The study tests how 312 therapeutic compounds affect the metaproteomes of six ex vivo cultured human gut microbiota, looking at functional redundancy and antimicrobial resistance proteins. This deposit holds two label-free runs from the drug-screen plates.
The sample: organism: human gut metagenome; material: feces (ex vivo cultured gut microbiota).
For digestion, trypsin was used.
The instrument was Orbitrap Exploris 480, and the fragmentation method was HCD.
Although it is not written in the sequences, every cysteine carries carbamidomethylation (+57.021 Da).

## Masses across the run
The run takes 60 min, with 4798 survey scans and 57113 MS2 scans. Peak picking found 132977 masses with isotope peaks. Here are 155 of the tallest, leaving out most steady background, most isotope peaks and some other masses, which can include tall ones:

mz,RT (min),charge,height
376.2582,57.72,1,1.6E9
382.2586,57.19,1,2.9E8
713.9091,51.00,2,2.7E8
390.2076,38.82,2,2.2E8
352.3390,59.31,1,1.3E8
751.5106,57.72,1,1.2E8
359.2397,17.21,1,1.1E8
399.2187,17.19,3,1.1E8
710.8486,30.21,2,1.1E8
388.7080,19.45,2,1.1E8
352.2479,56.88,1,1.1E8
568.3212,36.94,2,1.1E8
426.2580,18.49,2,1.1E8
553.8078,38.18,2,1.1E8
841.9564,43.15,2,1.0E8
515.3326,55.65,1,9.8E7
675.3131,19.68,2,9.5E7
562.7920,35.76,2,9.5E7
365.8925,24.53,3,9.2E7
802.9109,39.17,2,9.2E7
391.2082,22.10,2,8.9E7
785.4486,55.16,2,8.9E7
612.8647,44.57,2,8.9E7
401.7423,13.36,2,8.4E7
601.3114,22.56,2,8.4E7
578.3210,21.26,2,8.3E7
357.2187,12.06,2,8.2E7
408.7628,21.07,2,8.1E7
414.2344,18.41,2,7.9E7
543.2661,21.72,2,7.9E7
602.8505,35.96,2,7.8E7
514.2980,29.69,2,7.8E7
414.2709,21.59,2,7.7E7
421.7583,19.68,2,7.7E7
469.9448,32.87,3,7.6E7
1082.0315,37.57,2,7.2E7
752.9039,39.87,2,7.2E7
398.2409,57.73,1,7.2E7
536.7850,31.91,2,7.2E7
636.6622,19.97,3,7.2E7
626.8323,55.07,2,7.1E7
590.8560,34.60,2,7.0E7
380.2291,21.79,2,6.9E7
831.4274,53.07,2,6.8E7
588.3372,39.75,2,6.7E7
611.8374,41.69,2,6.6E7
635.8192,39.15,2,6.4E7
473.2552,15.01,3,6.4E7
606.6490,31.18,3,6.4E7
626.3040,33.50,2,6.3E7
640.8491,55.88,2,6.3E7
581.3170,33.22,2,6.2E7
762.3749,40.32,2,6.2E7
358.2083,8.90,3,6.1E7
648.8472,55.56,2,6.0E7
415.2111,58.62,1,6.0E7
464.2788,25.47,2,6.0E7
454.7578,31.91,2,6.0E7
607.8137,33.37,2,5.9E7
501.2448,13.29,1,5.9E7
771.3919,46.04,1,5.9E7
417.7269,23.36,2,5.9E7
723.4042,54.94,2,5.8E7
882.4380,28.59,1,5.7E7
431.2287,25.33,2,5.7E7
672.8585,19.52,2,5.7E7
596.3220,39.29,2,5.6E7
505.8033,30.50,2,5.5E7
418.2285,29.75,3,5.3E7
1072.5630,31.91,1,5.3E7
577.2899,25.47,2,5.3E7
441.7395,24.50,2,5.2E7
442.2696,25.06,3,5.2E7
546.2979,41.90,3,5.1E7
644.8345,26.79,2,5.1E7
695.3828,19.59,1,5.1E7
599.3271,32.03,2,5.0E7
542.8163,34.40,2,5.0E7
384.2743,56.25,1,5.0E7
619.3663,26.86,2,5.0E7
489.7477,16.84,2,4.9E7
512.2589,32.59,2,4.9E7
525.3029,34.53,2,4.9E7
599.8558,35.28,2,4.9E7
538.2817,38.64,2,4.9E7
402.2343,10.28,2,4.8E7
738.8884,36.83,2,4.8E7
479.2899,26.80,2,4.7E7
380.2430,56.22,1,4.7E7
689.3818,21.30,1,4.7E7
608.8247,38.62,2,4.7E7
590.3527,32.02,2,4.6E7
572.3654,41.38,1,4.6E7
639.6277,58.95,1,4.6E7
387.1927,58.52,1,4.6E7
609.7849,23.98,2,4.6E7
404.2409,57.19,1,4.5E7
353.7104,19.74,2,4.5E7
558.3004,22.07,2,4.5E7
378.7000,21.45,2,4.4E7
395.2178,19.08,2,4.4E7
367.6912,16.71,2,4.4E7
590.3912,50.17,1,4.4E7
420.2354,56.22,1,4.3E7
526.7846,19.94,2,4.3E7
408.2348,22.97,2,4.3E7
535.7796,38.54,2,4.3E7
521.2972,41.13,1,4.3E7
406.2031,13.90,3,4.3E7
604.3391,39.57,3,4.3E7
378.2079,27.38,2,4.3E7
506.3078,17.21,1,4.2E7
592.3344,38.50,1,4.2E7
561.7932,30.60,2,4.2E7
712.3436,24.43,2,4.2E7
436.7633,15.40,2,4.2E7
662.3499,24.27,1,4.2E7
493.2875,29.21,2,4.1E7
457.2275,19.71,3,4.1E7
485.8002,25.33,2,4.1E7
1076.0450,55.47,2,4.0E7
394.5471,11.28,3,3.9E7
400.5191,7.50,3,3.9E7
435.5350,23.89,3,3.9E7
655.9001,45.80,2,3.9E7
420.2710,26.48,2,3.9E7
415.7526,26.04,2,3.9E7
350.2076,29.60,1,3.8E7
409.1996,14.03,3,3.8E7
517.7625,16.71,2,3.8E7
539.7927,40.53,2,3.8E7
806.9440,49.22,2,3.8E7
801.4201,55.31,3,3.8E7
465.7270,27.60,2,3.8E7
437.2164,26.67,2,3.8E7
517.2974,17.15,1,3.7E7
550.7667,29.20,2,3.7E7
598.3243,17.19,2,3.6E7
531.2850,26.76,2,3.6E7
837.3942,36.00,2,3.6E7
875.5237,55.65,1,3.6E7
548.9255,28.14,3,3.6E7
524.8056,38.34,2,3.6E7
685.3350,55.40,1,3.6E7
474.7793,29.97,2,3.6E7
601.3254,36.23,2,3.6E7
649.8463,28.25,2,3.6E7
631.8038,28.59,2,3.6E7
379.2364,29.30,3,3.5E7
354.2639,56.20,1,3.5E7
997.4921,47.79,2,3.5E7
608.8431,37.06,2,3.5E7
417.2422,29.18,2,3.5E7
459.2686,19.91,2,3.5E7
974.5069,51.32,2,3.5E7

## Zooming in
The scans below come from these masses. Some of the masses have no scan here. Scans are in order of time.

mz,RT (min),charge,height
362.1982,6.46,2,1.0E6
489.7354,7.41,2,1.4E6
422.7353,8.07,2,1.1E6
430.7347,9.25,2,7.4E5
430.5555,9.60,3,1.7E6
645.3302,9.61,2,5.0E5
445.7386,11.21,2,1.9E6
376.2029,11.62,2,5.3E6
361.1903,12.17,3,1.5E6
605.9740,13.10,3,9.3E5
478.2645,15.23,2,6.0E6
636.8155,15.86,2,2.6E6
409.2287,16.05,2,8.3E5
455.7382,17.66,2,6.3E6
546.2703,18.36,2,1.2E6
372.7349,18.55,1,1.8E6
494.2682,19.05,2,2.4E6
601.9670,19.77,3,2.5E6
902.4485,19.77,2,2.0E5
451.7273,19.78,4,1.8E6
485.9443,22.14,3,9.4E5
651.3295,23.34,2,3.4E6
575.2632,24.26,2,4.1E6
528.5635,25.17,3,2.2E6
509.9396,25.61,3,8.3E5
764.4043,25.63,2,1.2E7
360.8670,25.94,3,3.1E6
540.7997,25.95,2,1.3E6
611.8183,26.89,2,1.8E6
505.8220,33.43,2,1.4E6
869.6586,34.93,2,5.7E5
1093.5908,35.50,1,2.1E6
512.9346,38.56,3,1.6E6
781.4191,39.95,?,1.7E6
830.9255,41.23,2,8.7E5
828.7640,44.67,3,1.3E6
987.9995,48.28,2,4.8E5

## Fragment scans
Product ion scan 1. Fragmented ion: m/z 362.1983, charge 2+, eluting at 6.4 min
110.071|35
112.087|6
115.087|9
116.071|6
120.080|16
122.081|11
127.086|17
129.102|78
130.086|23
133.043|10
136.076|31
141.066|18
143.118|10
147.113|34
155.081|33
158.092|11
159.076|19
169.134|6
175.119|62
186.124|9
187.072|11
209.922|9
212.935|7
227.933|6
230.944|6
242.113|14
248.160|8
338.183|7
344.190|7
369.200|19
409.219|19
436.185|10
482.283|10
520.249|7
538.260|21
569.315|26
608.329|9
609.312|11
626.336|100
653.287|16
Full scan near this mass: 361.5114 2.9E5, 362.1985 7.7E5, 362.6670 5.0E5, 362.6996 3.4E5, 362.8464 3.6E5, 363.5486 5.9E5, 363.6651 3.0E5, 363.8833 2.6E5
Fragment matches:
  175.119 y1
  369.200 y3
  482.283 y4
  569.315 y5
  626.336 y6
  155.081 b2
  242.113 b3
  158.092 y1-17
  608.329 y6-18
  609.312 y6-17
  127.086 a2
  110.071 imm H
  112.087 imm R-17
Peptide matches:
- PGSLGHR [0.98]

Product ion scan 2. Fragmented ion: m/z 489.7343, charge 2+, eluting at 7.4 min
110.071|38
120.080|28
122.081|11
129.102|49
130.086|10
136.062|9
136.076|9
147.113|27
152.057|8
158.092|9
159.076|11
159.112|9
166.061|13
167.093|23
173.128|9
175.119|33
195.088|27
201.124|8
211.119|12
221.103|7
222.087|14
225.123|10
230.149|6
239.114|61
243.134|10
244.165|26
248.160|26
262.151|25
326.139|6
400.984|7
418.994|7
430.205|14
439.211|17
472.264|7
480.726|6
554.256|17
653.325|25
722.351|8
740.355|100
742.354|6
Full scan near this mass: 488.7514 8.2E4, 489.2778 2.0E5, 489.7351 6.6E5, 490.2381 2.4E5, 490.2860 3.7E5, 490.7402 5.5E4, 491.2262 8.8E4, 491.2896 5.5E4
Fragment matches:
  175.119 y1
  262.151 y2
  554.256 y4
  653.325 y5
  740.355 y6
  439.211 y7^2
  239.114 b2
  158.092 y1-17
  722.351 y6-18
  430.205 y7-18^2
  221.103 b2-18
  211.119 a2
  480.726 p-18^2
  110.071 imm H
  136.076 imm Y
Peptide matches:
- THSVYESR [0.99]

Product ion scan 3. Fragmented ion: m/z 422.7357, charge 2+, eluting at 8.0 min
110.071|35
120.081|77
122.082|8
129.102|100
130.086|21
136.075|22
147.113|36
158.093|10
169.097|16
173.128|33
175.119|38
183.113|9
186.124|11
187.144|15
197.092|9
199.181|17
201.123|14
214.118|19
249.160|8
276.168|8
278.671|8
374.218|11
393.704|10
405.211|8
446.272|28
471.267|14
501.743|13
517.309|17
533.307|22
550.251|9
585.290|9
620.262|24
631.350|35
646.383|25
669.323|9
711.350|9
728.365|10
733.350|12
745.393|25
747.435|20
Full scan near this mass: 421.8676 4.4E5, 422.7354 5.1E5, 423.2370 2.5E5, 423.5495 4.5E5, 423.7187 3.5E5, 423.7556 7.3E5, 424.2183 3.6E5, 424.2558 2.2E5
Fragment matches:
  175.119 y1
  276.168 y2
  446.272 y4
  517.309 y5
  631.350 y6
  745.393 y7
  214.118 b2
  158.093 y1-17
  728.365 y7-17
  197.092 b2-17
  186.124 a2
Peptide matches:
- VNNAGITR [0.99]

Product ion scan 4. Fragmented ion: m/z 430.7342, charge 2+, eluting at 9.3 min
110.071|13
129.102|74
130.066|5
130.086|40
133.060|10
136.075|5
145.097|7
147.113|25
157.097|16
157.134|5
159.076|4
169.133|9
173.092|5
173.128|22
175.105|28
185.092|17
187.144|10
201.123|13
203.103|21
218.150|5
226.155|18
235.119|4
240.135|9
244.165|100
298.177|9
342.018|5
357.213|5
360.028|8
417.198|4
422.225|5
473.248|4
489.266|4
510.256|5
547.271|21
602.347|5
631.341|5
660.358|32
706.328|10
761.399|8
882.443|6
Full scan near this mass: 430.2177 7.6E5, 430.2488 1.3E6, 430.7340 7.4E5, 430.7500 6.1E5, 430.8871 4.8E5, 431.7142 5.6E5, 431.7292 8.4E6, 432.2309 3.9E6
Fragment matches: nothing assigned
Peptide matches: not identified

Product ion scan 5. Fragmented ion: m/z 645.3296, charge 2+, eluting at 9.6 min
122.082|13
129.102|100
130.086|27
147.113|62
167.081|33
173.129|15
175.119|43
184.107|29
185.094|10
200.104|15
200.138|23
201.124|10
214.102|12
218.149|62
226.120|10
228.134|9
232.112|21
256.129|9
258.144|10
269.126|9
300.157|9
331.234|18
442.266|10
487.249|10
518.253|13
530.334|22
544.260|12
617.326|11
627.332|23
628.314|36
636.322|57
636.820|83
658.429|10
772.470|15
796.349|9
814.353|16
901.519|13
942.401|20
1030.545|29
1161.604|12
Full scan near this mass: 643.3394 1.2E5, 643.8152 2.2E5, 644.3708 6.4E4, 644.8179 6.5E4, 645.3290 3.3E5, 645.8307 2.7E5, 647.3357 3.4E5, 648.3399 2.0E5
Fragment matches:
  147.113 y1
  218.149 y2
  331.234 y3
  530.334 y5
  658.429 y6
  772.470 y7
  901.519 y8
  1030.545 y9
  1161.604 y10
  129.102 y1-18
  130.086 y1-17
  200.138 y2-18
  201.124 y2-17
  442.266 y4-17
  814.353 b7-17
  942.401 b8-17
  232.112 a2
  636.322 p-18^2
  636.820 p-17^2
  200.104 int(AQ)
Peptide matches:
- QMEENKAQIAK [0.99]

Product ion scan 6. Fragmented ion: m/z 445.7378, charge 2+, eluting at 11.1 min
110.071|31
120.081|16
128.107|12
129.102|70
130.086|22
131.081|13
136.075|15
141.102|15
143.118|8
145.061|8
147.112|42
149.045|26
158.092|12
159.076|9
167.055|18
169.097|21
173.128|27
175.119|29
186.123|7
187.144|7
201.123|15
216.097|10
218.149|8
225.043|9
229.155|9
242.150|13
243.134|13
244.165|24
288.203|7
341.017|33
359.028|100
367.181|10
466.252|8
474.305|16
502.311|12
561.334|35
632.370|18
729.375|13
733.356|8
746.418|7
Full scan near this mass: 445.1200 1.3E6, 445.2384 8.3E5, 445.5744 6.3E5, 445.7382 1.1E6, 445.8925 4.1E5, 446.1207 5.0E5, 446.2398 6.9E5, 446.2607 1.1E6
Fragment matches:
  175.119 y1
  288.203 y2
  474.305 y4
  561.334 y5
  632.370 y6
  746.418 y7
  145.061 b2
  158.092 y1-17
Peptide matches:
- GSNASSVIR [0.99]

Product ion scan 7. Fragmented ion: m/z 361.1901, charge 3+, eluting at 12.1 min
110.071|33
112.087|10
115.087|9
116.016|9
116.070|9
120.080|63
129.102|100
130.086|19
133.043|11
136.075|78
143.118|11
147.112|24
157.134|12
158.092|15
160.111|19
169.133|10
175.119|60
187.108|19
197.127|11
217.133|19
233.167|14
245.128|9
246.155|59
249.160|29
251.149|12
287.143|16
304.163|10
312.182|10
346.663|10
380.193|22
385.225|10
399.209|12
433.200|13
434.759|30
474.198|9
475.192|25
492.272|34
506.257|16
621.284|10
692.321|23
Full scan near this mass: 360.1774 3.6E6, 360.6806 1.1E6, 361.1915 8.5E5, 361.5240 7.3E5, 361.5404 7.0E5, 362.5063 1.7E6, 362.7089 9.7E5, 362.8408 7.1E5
Fragment matches:
  175.119 y1
  506.257 y4
  621.284 y5
  692.321 y6
  346.663 y6^2
  158.092 y1-17
  249.160 a2
  110.071 imm H
  112.087 imm R-17
  136.075 imm Y
Peptide matches:
- LYIADGHHR [0.99]

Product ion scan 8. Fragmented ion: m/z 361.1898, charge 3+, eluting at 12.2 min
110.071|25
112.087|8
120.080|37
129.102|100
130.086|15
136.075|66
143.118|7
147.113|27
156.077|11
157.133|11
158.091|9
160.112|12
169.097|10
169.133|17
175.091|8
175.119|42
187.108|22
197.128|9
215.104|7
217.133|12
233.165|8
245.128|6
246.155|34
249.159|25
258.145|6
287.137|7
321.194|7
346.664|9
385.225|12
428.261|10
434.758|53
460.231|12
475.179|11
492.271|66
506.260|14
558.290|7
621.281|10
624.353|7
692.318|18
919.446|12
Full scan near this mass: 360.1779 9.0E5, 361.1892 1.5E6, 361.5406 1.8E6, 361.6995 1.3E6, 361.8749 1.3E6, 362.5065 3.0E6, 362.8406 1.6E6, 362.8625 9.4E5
The same precursor as scan 7 and at about the same time. Shared peaks include scan 7's y1, y4, y5, y6 and y6^2.
Fragment matches:
  175.119 y1
  506.260 y4
  621.281 y5
  692.318 y6
  346.664 y6^2
  158.091 y1-17
  558.290 b5-18
  249.159 a2
  110.071 imm H
  112.087 imm R-17
  136.075 imm Y
Peptide matches:
- LYIADGHHR [0.98]

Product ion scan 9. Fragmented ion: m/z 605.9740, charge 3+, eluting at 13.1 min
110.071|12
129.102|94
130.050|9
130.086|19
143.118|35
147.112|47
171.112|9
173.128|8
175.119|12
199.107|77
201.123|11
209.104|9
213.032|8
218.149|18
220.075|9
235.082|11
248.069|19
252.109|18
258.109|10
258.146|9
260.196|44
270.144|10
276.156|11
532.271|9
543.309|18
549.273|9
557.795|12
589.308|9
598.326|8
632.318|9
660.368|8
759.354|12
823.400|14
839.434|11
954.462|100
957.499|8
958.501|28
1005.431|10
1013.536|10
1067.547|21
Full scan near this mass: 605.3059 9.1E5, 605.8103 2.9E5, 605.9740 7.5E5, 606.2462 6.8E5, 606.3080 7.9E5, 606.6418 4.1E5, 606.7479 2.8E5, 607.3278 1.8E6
Fragment matches:
  147.112 y1
  218.149 y2
  532.271 y5
  660.368 y6
  759.354 y14^2
  823.400 y15^2
  549.273 y15^3
  171.112 b2
  129.102 y1-18
  130.086 y1-17
  201.123 y2-17
  199.107 b4-17^2
  143.118 a2
Peptide matches:
- AVKDGLAEDEQKNAEAK [0.90]

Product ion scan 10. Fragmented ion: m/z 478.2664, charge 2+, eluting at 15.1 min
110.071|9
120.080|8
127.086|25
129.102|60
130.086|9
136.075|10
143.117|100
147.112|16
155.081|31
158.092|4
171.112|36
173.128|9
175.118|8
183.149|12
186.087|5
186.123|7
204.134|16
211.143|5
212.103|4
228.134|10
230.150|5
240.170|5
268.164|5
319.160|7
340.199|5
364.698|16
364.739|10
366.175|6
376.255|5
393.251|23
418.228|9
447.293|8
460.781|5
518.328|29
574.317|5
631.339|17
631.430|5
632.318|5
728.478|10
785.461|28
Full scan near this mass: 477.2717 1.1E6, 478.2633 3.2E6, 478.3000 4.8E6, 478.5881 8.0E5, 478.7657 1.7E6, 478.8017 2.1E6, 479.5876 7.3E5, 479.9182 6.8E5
Fragment matches:
  147.112 y1
  204.134 y2
  319.160 y3
  418.228 y4
  574.317 y6
  631.339 y7
  364.698 y8^2
  171.112 b2
  228.134 b3
  129.102 y1-18
  130.086 y1-17
  186.123 y2-18
  143.117 a2
  127.086 int(GP-28)
  155.081 int(GP)
  212.103 int(GPG)
Peptide matches:
- AVGPGGVVDGK [0.99]

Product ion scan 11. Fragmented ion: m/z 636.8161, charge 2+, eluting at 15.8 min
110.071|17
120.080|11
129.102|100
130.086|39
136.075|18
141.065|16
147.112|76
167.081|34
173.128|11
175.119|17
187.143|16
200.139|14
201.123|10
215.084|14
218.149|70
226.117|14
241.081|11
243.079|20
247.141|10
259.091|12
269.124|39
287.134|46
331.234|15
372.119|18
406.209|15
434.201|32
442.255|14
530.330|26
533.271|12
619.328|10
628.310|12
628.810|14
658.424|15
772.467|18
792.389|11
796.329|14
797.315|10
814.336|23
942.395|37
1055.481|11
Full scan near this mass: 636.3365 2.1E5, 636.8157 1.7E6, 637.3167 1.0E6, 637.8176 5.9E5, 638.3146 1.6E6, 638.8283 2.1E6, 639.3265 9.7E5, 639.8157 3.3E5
Relative to scan 5, the neutral mass is about 17.03 Da lighter. Recurring here: that scan's y1, y2, y3, y5, y6 and y7.
Fragment matches:
  147.112 y1
  218.149 y2
  331.234 y3
  530.330 y5
  658.424 y6
  772.467 y7
  243.079 b2
  372.119 b3
  814.336 b7
  942.395 b8
  1055.481 b9
  129.102 y1-18
  130.086 y1-17
  200.139 y2-18
  201.123 y2-17
  442.255 y8-18^2
  796.329 b7-18
  797.315 b7-17
  215.084 a2
  241.081 int(EE-18)
  259.091 int(EE)
Peptide matches:
- (pyro)-QMEENKAQIAK [0.99]

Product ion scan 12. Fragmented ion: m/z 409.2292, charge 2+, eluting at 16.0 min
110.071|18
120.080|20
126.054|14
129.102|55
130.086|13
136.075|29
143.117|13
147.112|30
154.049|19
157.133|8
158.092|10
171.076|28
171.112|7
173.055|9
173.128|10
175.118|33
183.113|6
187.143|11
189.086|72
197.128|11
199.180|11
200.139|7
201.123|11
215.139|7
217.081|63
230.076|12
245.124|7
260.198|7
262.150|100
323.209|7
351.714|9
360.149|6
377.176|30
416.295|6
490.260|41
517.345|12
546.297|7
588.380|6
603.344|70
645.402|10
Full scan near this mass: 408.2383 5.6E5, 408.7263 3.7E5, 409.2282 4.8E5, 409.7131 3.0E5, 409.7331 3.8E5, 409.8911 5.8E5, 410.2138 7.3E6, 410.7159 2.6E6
Fragment matches:
  175.118 y1
  416.295 y3
  517.345 y4
  588.380 y5
  645.402 y6
  323.209 y6^2
  351.714 y7^2
  173.055 b2
  230.076 b3
  158.092 y1-17
Peptide matches:
- DGGATLKR [0.85]
- DGQTLRK [0.05]

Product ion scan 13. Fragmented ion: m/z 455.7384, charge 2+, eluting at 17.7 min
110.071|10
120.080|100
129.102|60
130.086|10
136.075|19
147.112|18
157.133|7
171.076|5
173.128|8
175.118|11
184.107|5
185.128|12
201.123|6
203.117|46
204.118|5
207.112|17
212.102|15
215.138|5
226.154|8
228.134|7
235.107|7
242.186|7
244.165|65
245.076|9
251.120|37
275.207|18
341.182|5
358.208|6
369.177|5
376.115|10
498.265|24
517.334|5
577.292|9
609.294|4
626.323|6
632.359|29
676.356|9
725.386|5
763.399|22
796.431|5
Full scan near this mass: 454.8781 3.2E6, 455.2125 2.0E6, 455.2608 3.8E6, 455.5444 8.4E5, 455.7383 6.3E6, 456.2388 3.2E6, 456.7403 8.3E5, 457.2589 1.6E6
Fragment matches:
  147.112 y1
  275.207 y2
  517.334 y4
  632.359 y5
  763.399 y6
  129.102 y1-18
  130.086 y1-17
  251.120 a2
  376.115 int(MDE)
  120.080 imm F
Peptide matches:
- FMDEIKK [0.90]

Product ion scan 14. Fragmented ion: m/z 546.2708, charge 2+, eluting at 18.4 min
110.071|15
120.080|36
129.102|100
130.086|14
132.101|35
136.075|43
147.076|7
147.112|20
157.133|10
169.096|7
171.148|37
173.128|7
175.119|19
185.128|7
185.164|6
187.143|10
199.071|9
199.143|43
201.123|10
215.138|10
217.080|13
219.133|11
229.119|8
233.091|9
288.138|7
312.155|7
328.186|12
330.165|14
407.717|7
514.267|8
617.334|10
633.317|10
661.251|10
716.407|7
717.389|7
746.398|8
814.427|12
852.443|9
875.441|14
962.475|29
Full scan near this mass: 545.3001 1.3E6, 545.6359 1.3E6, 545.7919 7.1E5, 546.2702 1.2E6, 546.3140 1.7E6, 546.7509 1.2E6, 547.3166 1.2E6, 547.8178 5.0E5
Fragment matches:
  147.112 y1
  717.389 y7
  814.427 y8
  407.717 y8^2
  129.102 y1-18
  130.086 y1-17
  136.075 imm Y
Peptide matches:
- YNPALEAEGK [0.90]

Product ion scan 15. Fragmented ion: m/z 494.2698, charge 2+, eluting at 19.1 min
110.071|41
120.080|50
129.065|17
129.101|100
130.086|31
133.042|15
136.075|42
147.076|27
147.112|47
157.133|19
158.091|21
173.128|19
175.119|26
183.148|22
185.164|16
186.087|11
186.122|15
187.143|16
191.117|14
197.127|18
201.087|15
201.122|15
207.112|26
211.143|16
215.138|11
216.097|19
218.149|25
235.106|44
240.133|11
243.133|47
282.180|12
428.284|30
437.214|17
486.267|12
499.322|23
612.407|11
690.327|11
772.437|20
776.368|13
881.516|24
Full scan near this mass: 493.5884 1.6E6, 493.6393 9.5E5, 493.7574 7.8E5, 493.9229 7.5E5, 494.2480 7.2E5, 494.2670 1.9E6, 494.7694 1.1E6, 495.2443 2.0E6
Fragment matches:
  147.112 y1
  218.149 y2
  428.284 y4
  499.322 y5
  612.407 y6
  772.437 y7
  216.097 b2
  129.101 y1-18
  130.086 y1-17
  201.122 y2-17
  282.180 int(LAP)
  133.042 imm C(cam)
Peptide matches:
- TNCLAPIAK [0.50]
- TNCLAPLAK [0.50]

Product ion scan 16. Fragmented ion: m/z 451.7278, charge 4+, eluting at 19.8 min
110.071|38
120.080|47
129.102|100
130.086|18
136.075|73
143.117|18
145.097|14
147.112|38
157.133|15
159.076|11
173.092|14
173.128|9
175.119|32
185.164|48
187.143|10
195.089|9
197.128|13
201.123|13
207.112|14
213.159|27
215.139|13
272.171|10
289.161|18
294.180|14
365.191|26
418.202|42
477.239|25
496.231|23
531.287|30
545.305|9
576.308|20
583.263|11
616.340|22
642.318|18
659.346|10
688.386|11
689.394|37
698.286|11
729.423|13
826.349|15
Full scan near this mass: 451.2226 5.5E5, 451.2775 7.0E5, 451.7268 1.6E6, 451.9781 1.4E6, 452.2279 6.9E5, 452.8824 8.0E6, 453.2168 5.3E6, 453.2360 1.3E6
Fragment matches:
  147.112 y1
  688.386 y5
  129.102 y1-18
  130.086 y1-17
  110.071 imm H
  120.080 imm F
Peptide matches:
- NSELNSDDIKEFHKK [0.60]

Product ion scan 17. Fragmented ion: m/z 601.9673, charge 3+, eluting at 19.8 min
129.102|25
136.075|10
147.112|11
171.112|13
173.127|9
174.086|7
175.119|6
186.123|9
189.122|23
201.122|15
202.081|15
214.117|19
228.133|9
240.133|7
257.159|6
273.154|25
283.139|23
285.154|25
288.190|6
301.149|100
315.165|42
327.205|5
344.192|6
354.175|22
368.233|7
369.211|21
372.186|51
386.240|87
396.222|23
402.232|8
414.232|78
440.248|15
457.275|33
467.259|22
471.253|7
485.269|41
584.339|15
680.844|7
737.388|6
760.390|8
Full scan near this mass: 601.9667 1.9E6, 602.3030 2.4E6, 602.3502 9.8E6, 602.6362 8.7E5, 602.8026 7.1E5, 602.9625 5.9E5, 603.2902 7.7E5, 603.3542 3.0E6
Fragment matches:
  147.112 y1
  680.844 y11^2
  737.388 y12^2
  202.081 b2
  129.102 y1-18
  174.086 a2
Peptide matches:
- NSELNSDDIKEFHKK [0.90]

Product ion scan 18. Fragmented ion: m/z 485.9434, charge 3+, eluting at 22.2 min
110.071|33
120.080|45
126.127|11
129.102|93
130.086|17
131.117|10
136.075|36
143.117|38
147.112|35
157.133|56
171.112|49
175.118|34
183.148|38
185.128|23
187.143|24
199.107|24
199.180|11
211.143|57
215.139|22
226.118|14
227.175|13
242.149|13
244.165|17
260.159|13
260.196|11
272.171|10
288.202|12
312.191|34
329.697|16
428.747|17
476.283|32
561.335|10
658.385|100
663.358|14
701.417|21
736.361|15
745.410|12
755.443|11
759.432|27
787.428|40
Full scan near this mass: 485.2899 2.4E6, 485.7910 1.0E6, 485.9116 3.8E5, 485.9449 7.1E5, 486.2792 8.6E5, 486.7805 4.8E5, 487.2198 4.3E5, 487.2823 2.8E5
Fragment matches:
  147.112 y1
  260.196 y2
  658.385 y6
  329.697 y6^2
  171.112 b2
  129.102 y1-18
  130.086 y1-17
  143.117 a2
Peptide matches:
- VAQTLADVQGNVIK [0.80]

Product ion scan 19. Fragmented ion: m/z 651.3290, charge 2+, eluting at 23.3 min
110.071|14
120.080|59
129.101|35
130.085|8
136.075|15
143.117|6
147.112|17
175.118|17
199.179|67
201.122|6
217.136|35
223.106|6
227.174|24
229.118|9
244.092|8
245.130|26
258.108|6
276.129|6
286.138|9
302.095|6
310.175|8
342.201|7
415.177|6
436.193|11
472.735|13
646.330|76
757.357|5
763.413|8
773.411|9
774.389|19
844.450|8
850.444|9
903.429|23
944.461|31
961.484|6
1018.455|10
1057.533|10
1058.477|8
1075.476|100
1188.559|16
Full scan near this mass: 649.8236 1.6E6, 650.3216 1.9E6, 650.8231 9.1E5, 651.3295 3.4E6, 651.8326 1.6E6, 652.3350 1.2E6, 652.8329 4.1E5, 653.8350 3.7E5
Fragment matches:
  175.118 y1
  436.193 y3
  646.330 y5
  774.389 y6
  903.429 y7
  1018.455 y8
  1075.476 y9
  1188.559 y10
  227.174 b2
  757.357 y6-17
  199.179 a2
  258.108 int(EQ)
  286.138 int(LGD)
  302.095 int(GDE)
  415.177 int(LGDE)
Peptide matches:
- ILGDEQPITCR [0.99]

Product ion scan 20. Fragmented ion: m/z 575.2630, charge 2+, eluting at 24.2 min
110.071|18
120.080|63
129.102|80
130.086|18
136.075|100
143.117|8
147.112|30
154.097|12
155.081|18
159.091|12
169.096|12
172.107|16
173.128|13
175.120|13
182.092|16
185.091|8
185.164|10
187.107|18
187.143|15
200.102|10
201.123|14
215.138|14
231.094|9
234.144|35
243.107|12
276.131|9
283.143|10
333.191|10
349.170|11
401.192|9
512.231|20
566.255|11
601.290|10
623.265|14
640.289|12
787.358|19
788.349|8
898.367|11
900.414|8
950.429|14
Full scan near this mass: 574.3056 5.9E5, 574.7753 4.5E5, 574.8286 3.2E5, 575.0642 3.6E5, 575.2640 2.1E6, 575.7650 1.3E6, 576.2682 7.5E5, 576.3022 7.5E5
Fragment matches:
  147.112 y1
  234.144 y2
  349.170 y3
  512.231 y4
  640.289 y5
  787.358 y6
  950.429 y7
  200.102 b2
  129.102 y1-18
  130.086 y1-17
  623.265 y5-17
  182.092 b2-18
  898.367 b7-18
  172.107 a2
  566.255 p-18^2
  276.131 int(FQ)
  120.080 imm F
  136.075 imm Y
Peptide matches:
- QAYFQYDSK [0.99]

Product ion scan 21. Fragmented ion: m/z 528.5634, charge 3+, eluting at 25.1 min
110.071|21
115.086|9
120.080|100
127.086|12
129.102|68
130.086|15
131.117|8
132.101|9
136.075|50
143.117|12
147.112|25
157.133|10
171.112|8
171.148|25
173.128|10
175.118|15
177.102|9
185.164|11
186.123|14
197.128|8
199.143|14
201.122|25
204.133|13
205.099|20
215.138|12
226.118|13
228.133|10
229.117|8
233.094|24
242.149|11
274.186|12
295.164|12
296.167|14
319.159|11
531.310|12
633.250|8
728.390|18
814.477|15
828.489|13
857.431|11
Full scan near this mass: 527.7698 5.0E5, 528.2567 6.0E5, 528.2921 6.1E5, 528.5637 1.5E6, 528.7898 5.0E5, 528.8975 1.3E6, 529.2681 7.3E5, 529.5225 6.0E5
Fragment matches:
  147.112 y1
  205.099 b2
  129.102 y1-18
  130.086 y1-17
  633.250 y10-17^2
  177.102 a2
  110.071 imm H
  120.080 imm F
  136.075 imm Y
Peptide matches:
- FGPQTDDHDYNFK [0.40]

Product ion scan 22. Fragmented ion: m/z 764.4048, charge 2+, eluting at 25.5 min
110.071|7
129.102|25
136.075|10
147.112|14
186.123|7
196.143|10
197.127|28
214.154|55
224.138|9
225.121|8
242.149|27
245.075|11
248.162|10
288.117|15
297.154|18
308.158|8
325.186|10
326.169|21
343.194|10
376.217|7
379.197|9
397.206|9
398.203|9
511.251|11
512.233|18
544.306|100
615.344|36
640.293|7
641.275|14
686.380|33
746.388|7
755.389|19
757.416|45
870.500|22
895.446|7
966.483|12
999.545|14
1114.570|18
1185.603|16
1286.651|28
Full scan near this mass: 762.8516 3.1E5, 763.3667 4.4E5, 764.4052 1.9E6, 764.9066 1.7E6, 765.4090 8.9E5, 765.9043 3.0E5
Fragment matches:
  147.112 y1
  248.162 y2
  376.217 y3
  544.306 y5
  615.344 y6
  686.380 y7
  757.416 y8
  870.500 y9
  999.545 y10
  1114.570 y11
  1185.603 y12
  1286.651 y13
  242.149 b2
  343.194 b3
  129.102 y1-18
  224.138 b2-18
  225.121 b2-17
  325.186 b3-18
  326.169 b3-17
  397.206 b4-17
  511.251 b5-18
  512.233 b5-17
  640.293 b6-18
  641.275 b6-17
  895.446 b9-18
  966.483 b10-18
  214.154 a2
  755.389 p-18^2
  245.075 int(DE)
  288.117 int(TAD)
  297.154 int(PAQ)
  398.203 int(PAQT)
Peptide matches:
- QLTADELAAAPAQTK [0.99]

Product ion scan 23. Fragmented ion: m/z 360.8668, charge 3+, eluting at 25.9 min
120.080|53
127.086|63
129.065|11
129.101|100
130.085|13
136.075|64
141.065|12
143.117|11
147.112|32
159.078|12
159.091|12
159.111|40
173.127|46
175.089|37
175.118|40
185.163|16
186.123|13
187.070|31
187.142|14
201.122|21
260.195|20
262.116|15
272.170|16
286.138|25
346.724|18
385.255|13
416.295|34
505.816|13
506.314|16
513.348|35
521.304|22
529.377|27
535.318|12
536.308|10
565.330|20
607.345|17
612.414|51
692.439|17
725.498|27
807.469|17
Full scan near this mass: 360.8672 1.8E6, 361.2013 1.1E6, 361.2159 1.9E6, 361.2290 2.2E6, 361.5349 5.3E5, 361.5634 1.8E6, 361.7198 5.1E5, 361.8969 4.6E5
Fragment matches:
  175.118 y1
  416.295 y3
  529.377 y4
  692.439 y5
  346.724 y5^2
  807.469 y6
  175.089 a2
  136.075 imm Y
Peptide matches:
- AMADYIIKR [0.99]

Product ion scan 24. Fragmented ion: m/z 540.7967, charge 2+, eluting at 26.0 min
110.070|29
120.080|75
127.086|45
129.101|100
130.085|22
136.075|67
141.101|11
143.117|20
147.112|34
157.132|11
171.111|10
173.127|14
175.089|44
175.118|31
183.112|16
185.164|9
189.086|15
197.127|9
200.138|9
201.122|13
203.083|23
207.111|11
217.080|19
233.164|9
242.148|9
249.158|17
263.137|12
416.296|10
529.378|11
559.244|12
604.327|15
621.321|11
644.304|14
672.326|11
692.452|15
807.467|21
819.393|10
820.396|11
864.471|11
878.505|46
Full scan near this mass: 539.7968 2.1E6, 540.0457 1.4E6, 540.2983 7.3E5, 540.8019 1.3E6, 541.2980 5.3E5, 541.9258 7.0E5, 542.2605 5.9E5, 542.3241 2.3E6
Same neutral mass as scan 23, at another charge and at about the same time. Shared peaks include that scan's y1, y3, y4 and y6.
Fragment matches:
  175.118 y1
  416.296 y3
  529.378 y4
  807.467 y6
  878.505 y7
  203.083 b2
  175.089 a2
  136.075 imm Y
Peptide matches:
- AMADYIIKR [0.99]

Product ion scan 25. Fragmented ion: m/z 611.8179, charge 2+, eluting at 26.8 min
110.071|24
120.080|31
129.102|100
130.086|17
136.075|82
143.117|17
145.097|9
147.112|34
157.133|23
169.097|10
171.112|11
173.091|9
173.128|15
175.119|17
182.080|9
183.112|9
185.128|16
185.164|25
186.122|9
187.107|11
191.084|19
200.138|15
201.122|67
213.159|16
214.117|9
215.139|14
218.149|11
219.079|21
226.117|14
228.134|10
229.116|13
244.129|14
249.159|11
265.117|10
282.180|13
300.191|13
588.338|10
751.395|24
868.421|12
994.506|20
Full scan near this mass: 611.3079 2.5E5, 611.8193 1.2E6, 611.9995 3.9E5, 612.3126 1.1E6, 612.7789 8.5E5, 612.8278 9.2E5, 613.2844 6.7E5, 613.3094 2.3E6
Fragment matches:
  147.112 y1
  218.149 y2
  588.338 y5
  751.395 y6
  994.506 y8
  229.116 b2
  129.102 y1-18
  130.086 y1-17
  200.138 y2-18
  201.122 a2
  136.075 imm Y
Peptide matches:
- DIDKYIEQAK [0.99]

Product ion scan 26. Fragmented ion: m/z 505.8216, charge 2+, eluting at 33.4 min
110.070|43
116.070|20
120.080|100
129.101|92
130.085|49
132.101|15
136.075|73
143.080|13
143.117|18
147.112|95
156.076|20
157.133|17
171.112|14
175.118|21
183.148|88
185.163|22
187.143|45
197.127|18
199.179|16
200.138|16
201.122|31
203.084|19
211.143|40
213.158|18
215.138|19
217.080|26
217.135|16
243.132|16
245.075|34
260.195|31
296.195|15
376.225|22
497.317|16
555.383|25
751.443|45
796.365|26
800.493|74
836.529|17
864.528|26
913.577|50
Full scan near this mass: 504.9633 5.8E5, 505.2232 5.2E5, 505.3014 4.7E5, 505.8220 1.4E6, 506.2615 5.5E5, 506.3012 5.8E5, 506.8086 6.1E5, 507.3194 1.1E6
Fragment matches:
  147.112 y1
  260.195 y2
  800.493 y7
  913.577 y8
  211.143 b2
  751.443 b7
  376.225 b7^2
  864.528 b8
  129.101 y1-18
  130.085 y1-17
  183.148 a2
  836.529 a8
Peptide matches:
- PLADRVVIK [0.95]

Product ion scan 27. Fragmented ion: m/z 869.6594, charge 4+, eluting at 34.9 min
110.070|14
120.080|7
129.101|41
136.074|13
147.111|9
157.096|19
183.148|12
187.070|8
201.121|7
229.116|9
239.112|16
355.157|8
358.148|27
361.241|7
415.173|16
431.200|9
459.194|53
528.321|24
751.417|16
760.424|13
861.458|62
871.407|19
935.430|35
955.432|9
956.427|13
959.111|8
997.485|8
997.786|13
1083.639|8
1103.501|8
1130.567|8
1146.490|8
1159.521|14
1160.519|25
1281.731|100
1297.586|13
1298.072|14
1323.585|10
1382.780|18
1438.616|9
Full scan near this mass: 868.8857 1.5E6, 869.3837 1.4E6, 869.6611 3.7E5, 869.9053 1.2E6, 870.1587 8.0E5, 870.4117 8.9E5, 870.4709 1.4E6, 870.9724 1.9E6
Fragment matches:
  147.111 y1
  955.432 y9
  1159.521 y11
  129.101 y1-18
  120.080 imm F
  136.074 imm Y
  956.427 y9 13C
  1160.519 y11 13C
Peptide matches:
- TEFYSEGTIPLQTLRADIDYGFAEADTTYGK via the M+3 peak [0.30]
- TEFYSEGTIPLQ(deam)TLRADIDYGFAEADTTYGK via the M+2 peak [0.30]

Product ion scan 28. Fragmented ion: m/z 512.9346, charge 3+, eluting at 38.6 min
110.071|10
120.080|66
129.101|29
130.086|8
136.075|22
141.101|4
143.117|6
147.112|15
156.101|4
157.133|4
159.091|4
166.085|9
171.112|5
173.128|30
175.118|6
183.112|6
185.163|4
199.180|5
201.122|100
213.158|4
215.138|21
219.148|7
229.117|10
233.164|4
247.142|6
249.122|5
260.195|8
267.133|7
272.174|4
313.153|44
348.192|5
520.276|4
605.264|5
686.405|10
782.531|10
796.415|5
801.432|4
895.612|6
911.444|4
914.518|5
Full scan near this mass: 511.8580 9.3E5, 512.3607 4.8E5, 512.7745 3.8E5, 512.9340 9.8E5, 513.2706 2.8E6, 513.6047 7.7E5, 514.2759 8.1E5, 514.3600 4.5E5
Fragment matches:
  147.112 y1
  260.195 y2
  686.405 y6
  801.432 y7
  914.518 y8
  229.117 b2
  129.101 y1-18
  130.086 y1-17
  605.264 b6-18
  201.122 a2
  110.071 imm H
Peptide matches:
- DIEAGHLDPESLIK [0.90]

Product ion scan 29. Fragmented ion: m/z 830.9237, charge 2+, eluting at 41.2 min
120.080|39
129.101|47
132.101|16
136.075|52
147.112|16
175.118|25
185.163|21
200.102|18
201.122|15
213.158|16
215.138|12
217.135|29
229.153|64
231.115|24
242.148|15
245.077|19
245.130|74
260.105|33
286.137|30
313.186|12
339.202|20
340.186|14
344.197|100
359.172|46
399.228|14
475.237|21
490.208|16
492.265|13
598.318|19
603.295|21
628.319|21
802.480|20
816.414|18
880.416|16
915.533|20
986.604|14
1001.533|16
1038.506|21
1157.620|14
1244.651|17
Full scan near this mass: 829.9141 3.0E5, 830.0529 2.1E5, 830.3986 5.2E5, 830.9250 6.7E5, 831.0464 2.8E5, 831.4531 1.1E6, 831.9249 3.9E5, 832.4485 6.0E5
Fragment matches:
  175.118 y1
  802.480 y7
  986.604 y9
  245.077 b2
Peptide matches:
- EDVDSEALTTLVVNR [0.50]

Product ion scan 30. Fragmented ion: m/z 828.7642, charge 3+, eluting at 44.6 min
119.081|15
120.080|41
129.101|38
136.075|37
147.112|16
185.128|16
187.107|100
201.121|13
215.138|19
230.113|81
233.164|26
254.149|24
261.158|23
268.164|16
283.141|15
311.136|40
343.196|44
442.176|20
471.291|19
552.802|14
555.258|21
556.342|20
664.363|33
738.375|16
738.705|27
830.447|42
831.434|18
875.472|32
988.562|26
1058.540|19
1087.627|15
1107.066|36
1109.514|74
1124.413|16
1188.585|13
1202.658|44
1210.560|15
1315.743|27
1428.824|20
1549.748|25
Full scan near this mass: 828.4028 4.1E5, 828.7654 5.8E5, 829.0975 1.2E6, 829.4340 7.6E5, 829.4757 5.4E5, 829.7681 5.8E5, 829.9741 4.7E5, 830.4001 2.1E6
Fragment matches:
  1109.514 y9
  555.258 y9^2
  1210.560 y10
  1549.748 y13
  1058.540 y19^2
  1107.066 y20^2
  738.375 y20^3
  254.149 b3-18
  136.075 imm Y
  738.705 y20^3 13C
Peptide matches:
- ASLPPAGDILPNKTPCYITGWGR [0.60]

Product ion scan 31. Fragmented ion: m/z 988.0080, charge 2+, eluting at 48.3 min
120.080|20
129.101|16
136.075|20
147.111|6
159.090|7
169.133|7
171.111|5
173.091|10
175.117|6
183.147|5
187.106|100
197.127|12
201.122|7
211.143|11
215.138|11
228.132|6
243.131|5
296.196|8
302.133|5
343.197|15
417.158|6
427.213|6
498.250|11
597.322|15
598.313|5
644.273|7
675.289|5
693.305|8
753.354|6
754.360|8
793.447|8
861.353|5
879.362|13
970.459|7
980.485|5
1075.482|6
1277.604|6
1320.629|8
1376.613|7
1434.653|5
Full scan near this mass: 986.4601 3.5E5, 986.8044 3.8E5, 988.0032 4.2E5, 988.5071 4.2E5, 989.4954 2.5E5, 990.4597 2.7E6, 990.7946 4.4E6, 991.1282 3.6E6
Fragment matches:
  187.106 y2
  173.091 b2
  302.133 b3
  417.158 b4
  693.305 b6
  879.362 b8
  1075.482 b10
  1376.613 b13
  675.289 b6-18
  861.353 b8-18
  169.133 int(PV-28)
  171.111 int(LG)
  197.127 int(PV)
  201.122 int(VT)
  215.138 int(IT)
  427.213 int(EPVT)
  498.250 int(PVTEA)
  597.322 int(PVTEAV)
  136.075 imm Y
Peptide matches:
- TAEDYLGEPVTEAVITVPA [0.90]

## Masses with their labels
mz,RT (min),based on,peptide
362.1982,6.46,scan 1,PGSLGHR
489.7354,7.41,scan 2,THSVYESR
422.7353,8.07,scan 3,VNNAGITR
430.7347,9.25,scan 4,unknown
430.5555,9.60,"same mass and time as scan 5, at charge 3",QMEENKAQIAK
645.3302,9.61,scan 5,QMEENKAQIAK
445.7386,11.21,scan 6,GSNASSVIR
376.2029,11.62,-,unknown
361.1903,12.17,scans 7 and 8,LYIADGHHR
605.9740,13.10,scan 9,AVKDGLAEDEQKNAEAK
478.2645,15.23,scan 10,AVGPGGVVDGK
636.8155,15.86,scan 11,(pyro)-QMEENKAQIAK
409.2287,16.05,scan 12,DGGATLKR
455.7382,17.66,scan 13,FMDEIKK
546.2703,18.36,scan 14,YNPALEAEGK
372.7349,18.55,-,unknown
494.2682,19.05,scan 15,TNCLAPIAK (I or L uncertain)
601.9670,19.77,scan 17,NSELNSDDIKEFHKK
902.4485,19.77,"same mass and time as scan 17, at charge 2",NSELNSDDIKEFHKK
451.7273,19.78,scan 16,NSELNSDDIKEFHKK (uncertain)
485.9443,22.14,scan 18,VAQTLADVQGNVIK (uncertain)
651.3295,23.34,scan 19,ILGDEQPITCR
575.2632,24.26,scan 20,QAYFQYDSK
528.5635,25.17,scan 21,FGPQTDDHDYNFK (only a guess)
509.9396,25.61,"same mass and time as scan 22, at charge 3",QLTADELAAAPAQTK
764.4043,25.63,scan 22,QLTADELAAAPAQTK
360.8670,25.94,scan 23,AMADYIIKR
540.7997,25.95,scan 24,AMADYIIKR
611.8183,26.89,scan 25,DIDKYIEQAK
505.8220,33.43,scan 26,PLADRVVIK
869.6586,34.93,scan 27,TEFYSEGTIPLQTLRADIDYGFAEADTTYGK via the M+3 peak (only a guess)
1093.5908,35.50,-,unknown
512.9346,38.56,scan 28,DIEAGHLDPESLIK
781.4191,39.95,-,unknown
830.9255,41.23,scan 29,EDVDSEALTTLVVNR (only a guess)
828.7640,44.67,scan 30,ASLPPAGDILPNKTPCYITGWGR (uncertain)
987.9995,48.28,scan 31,TAEDYLGEPVTEAVITVPA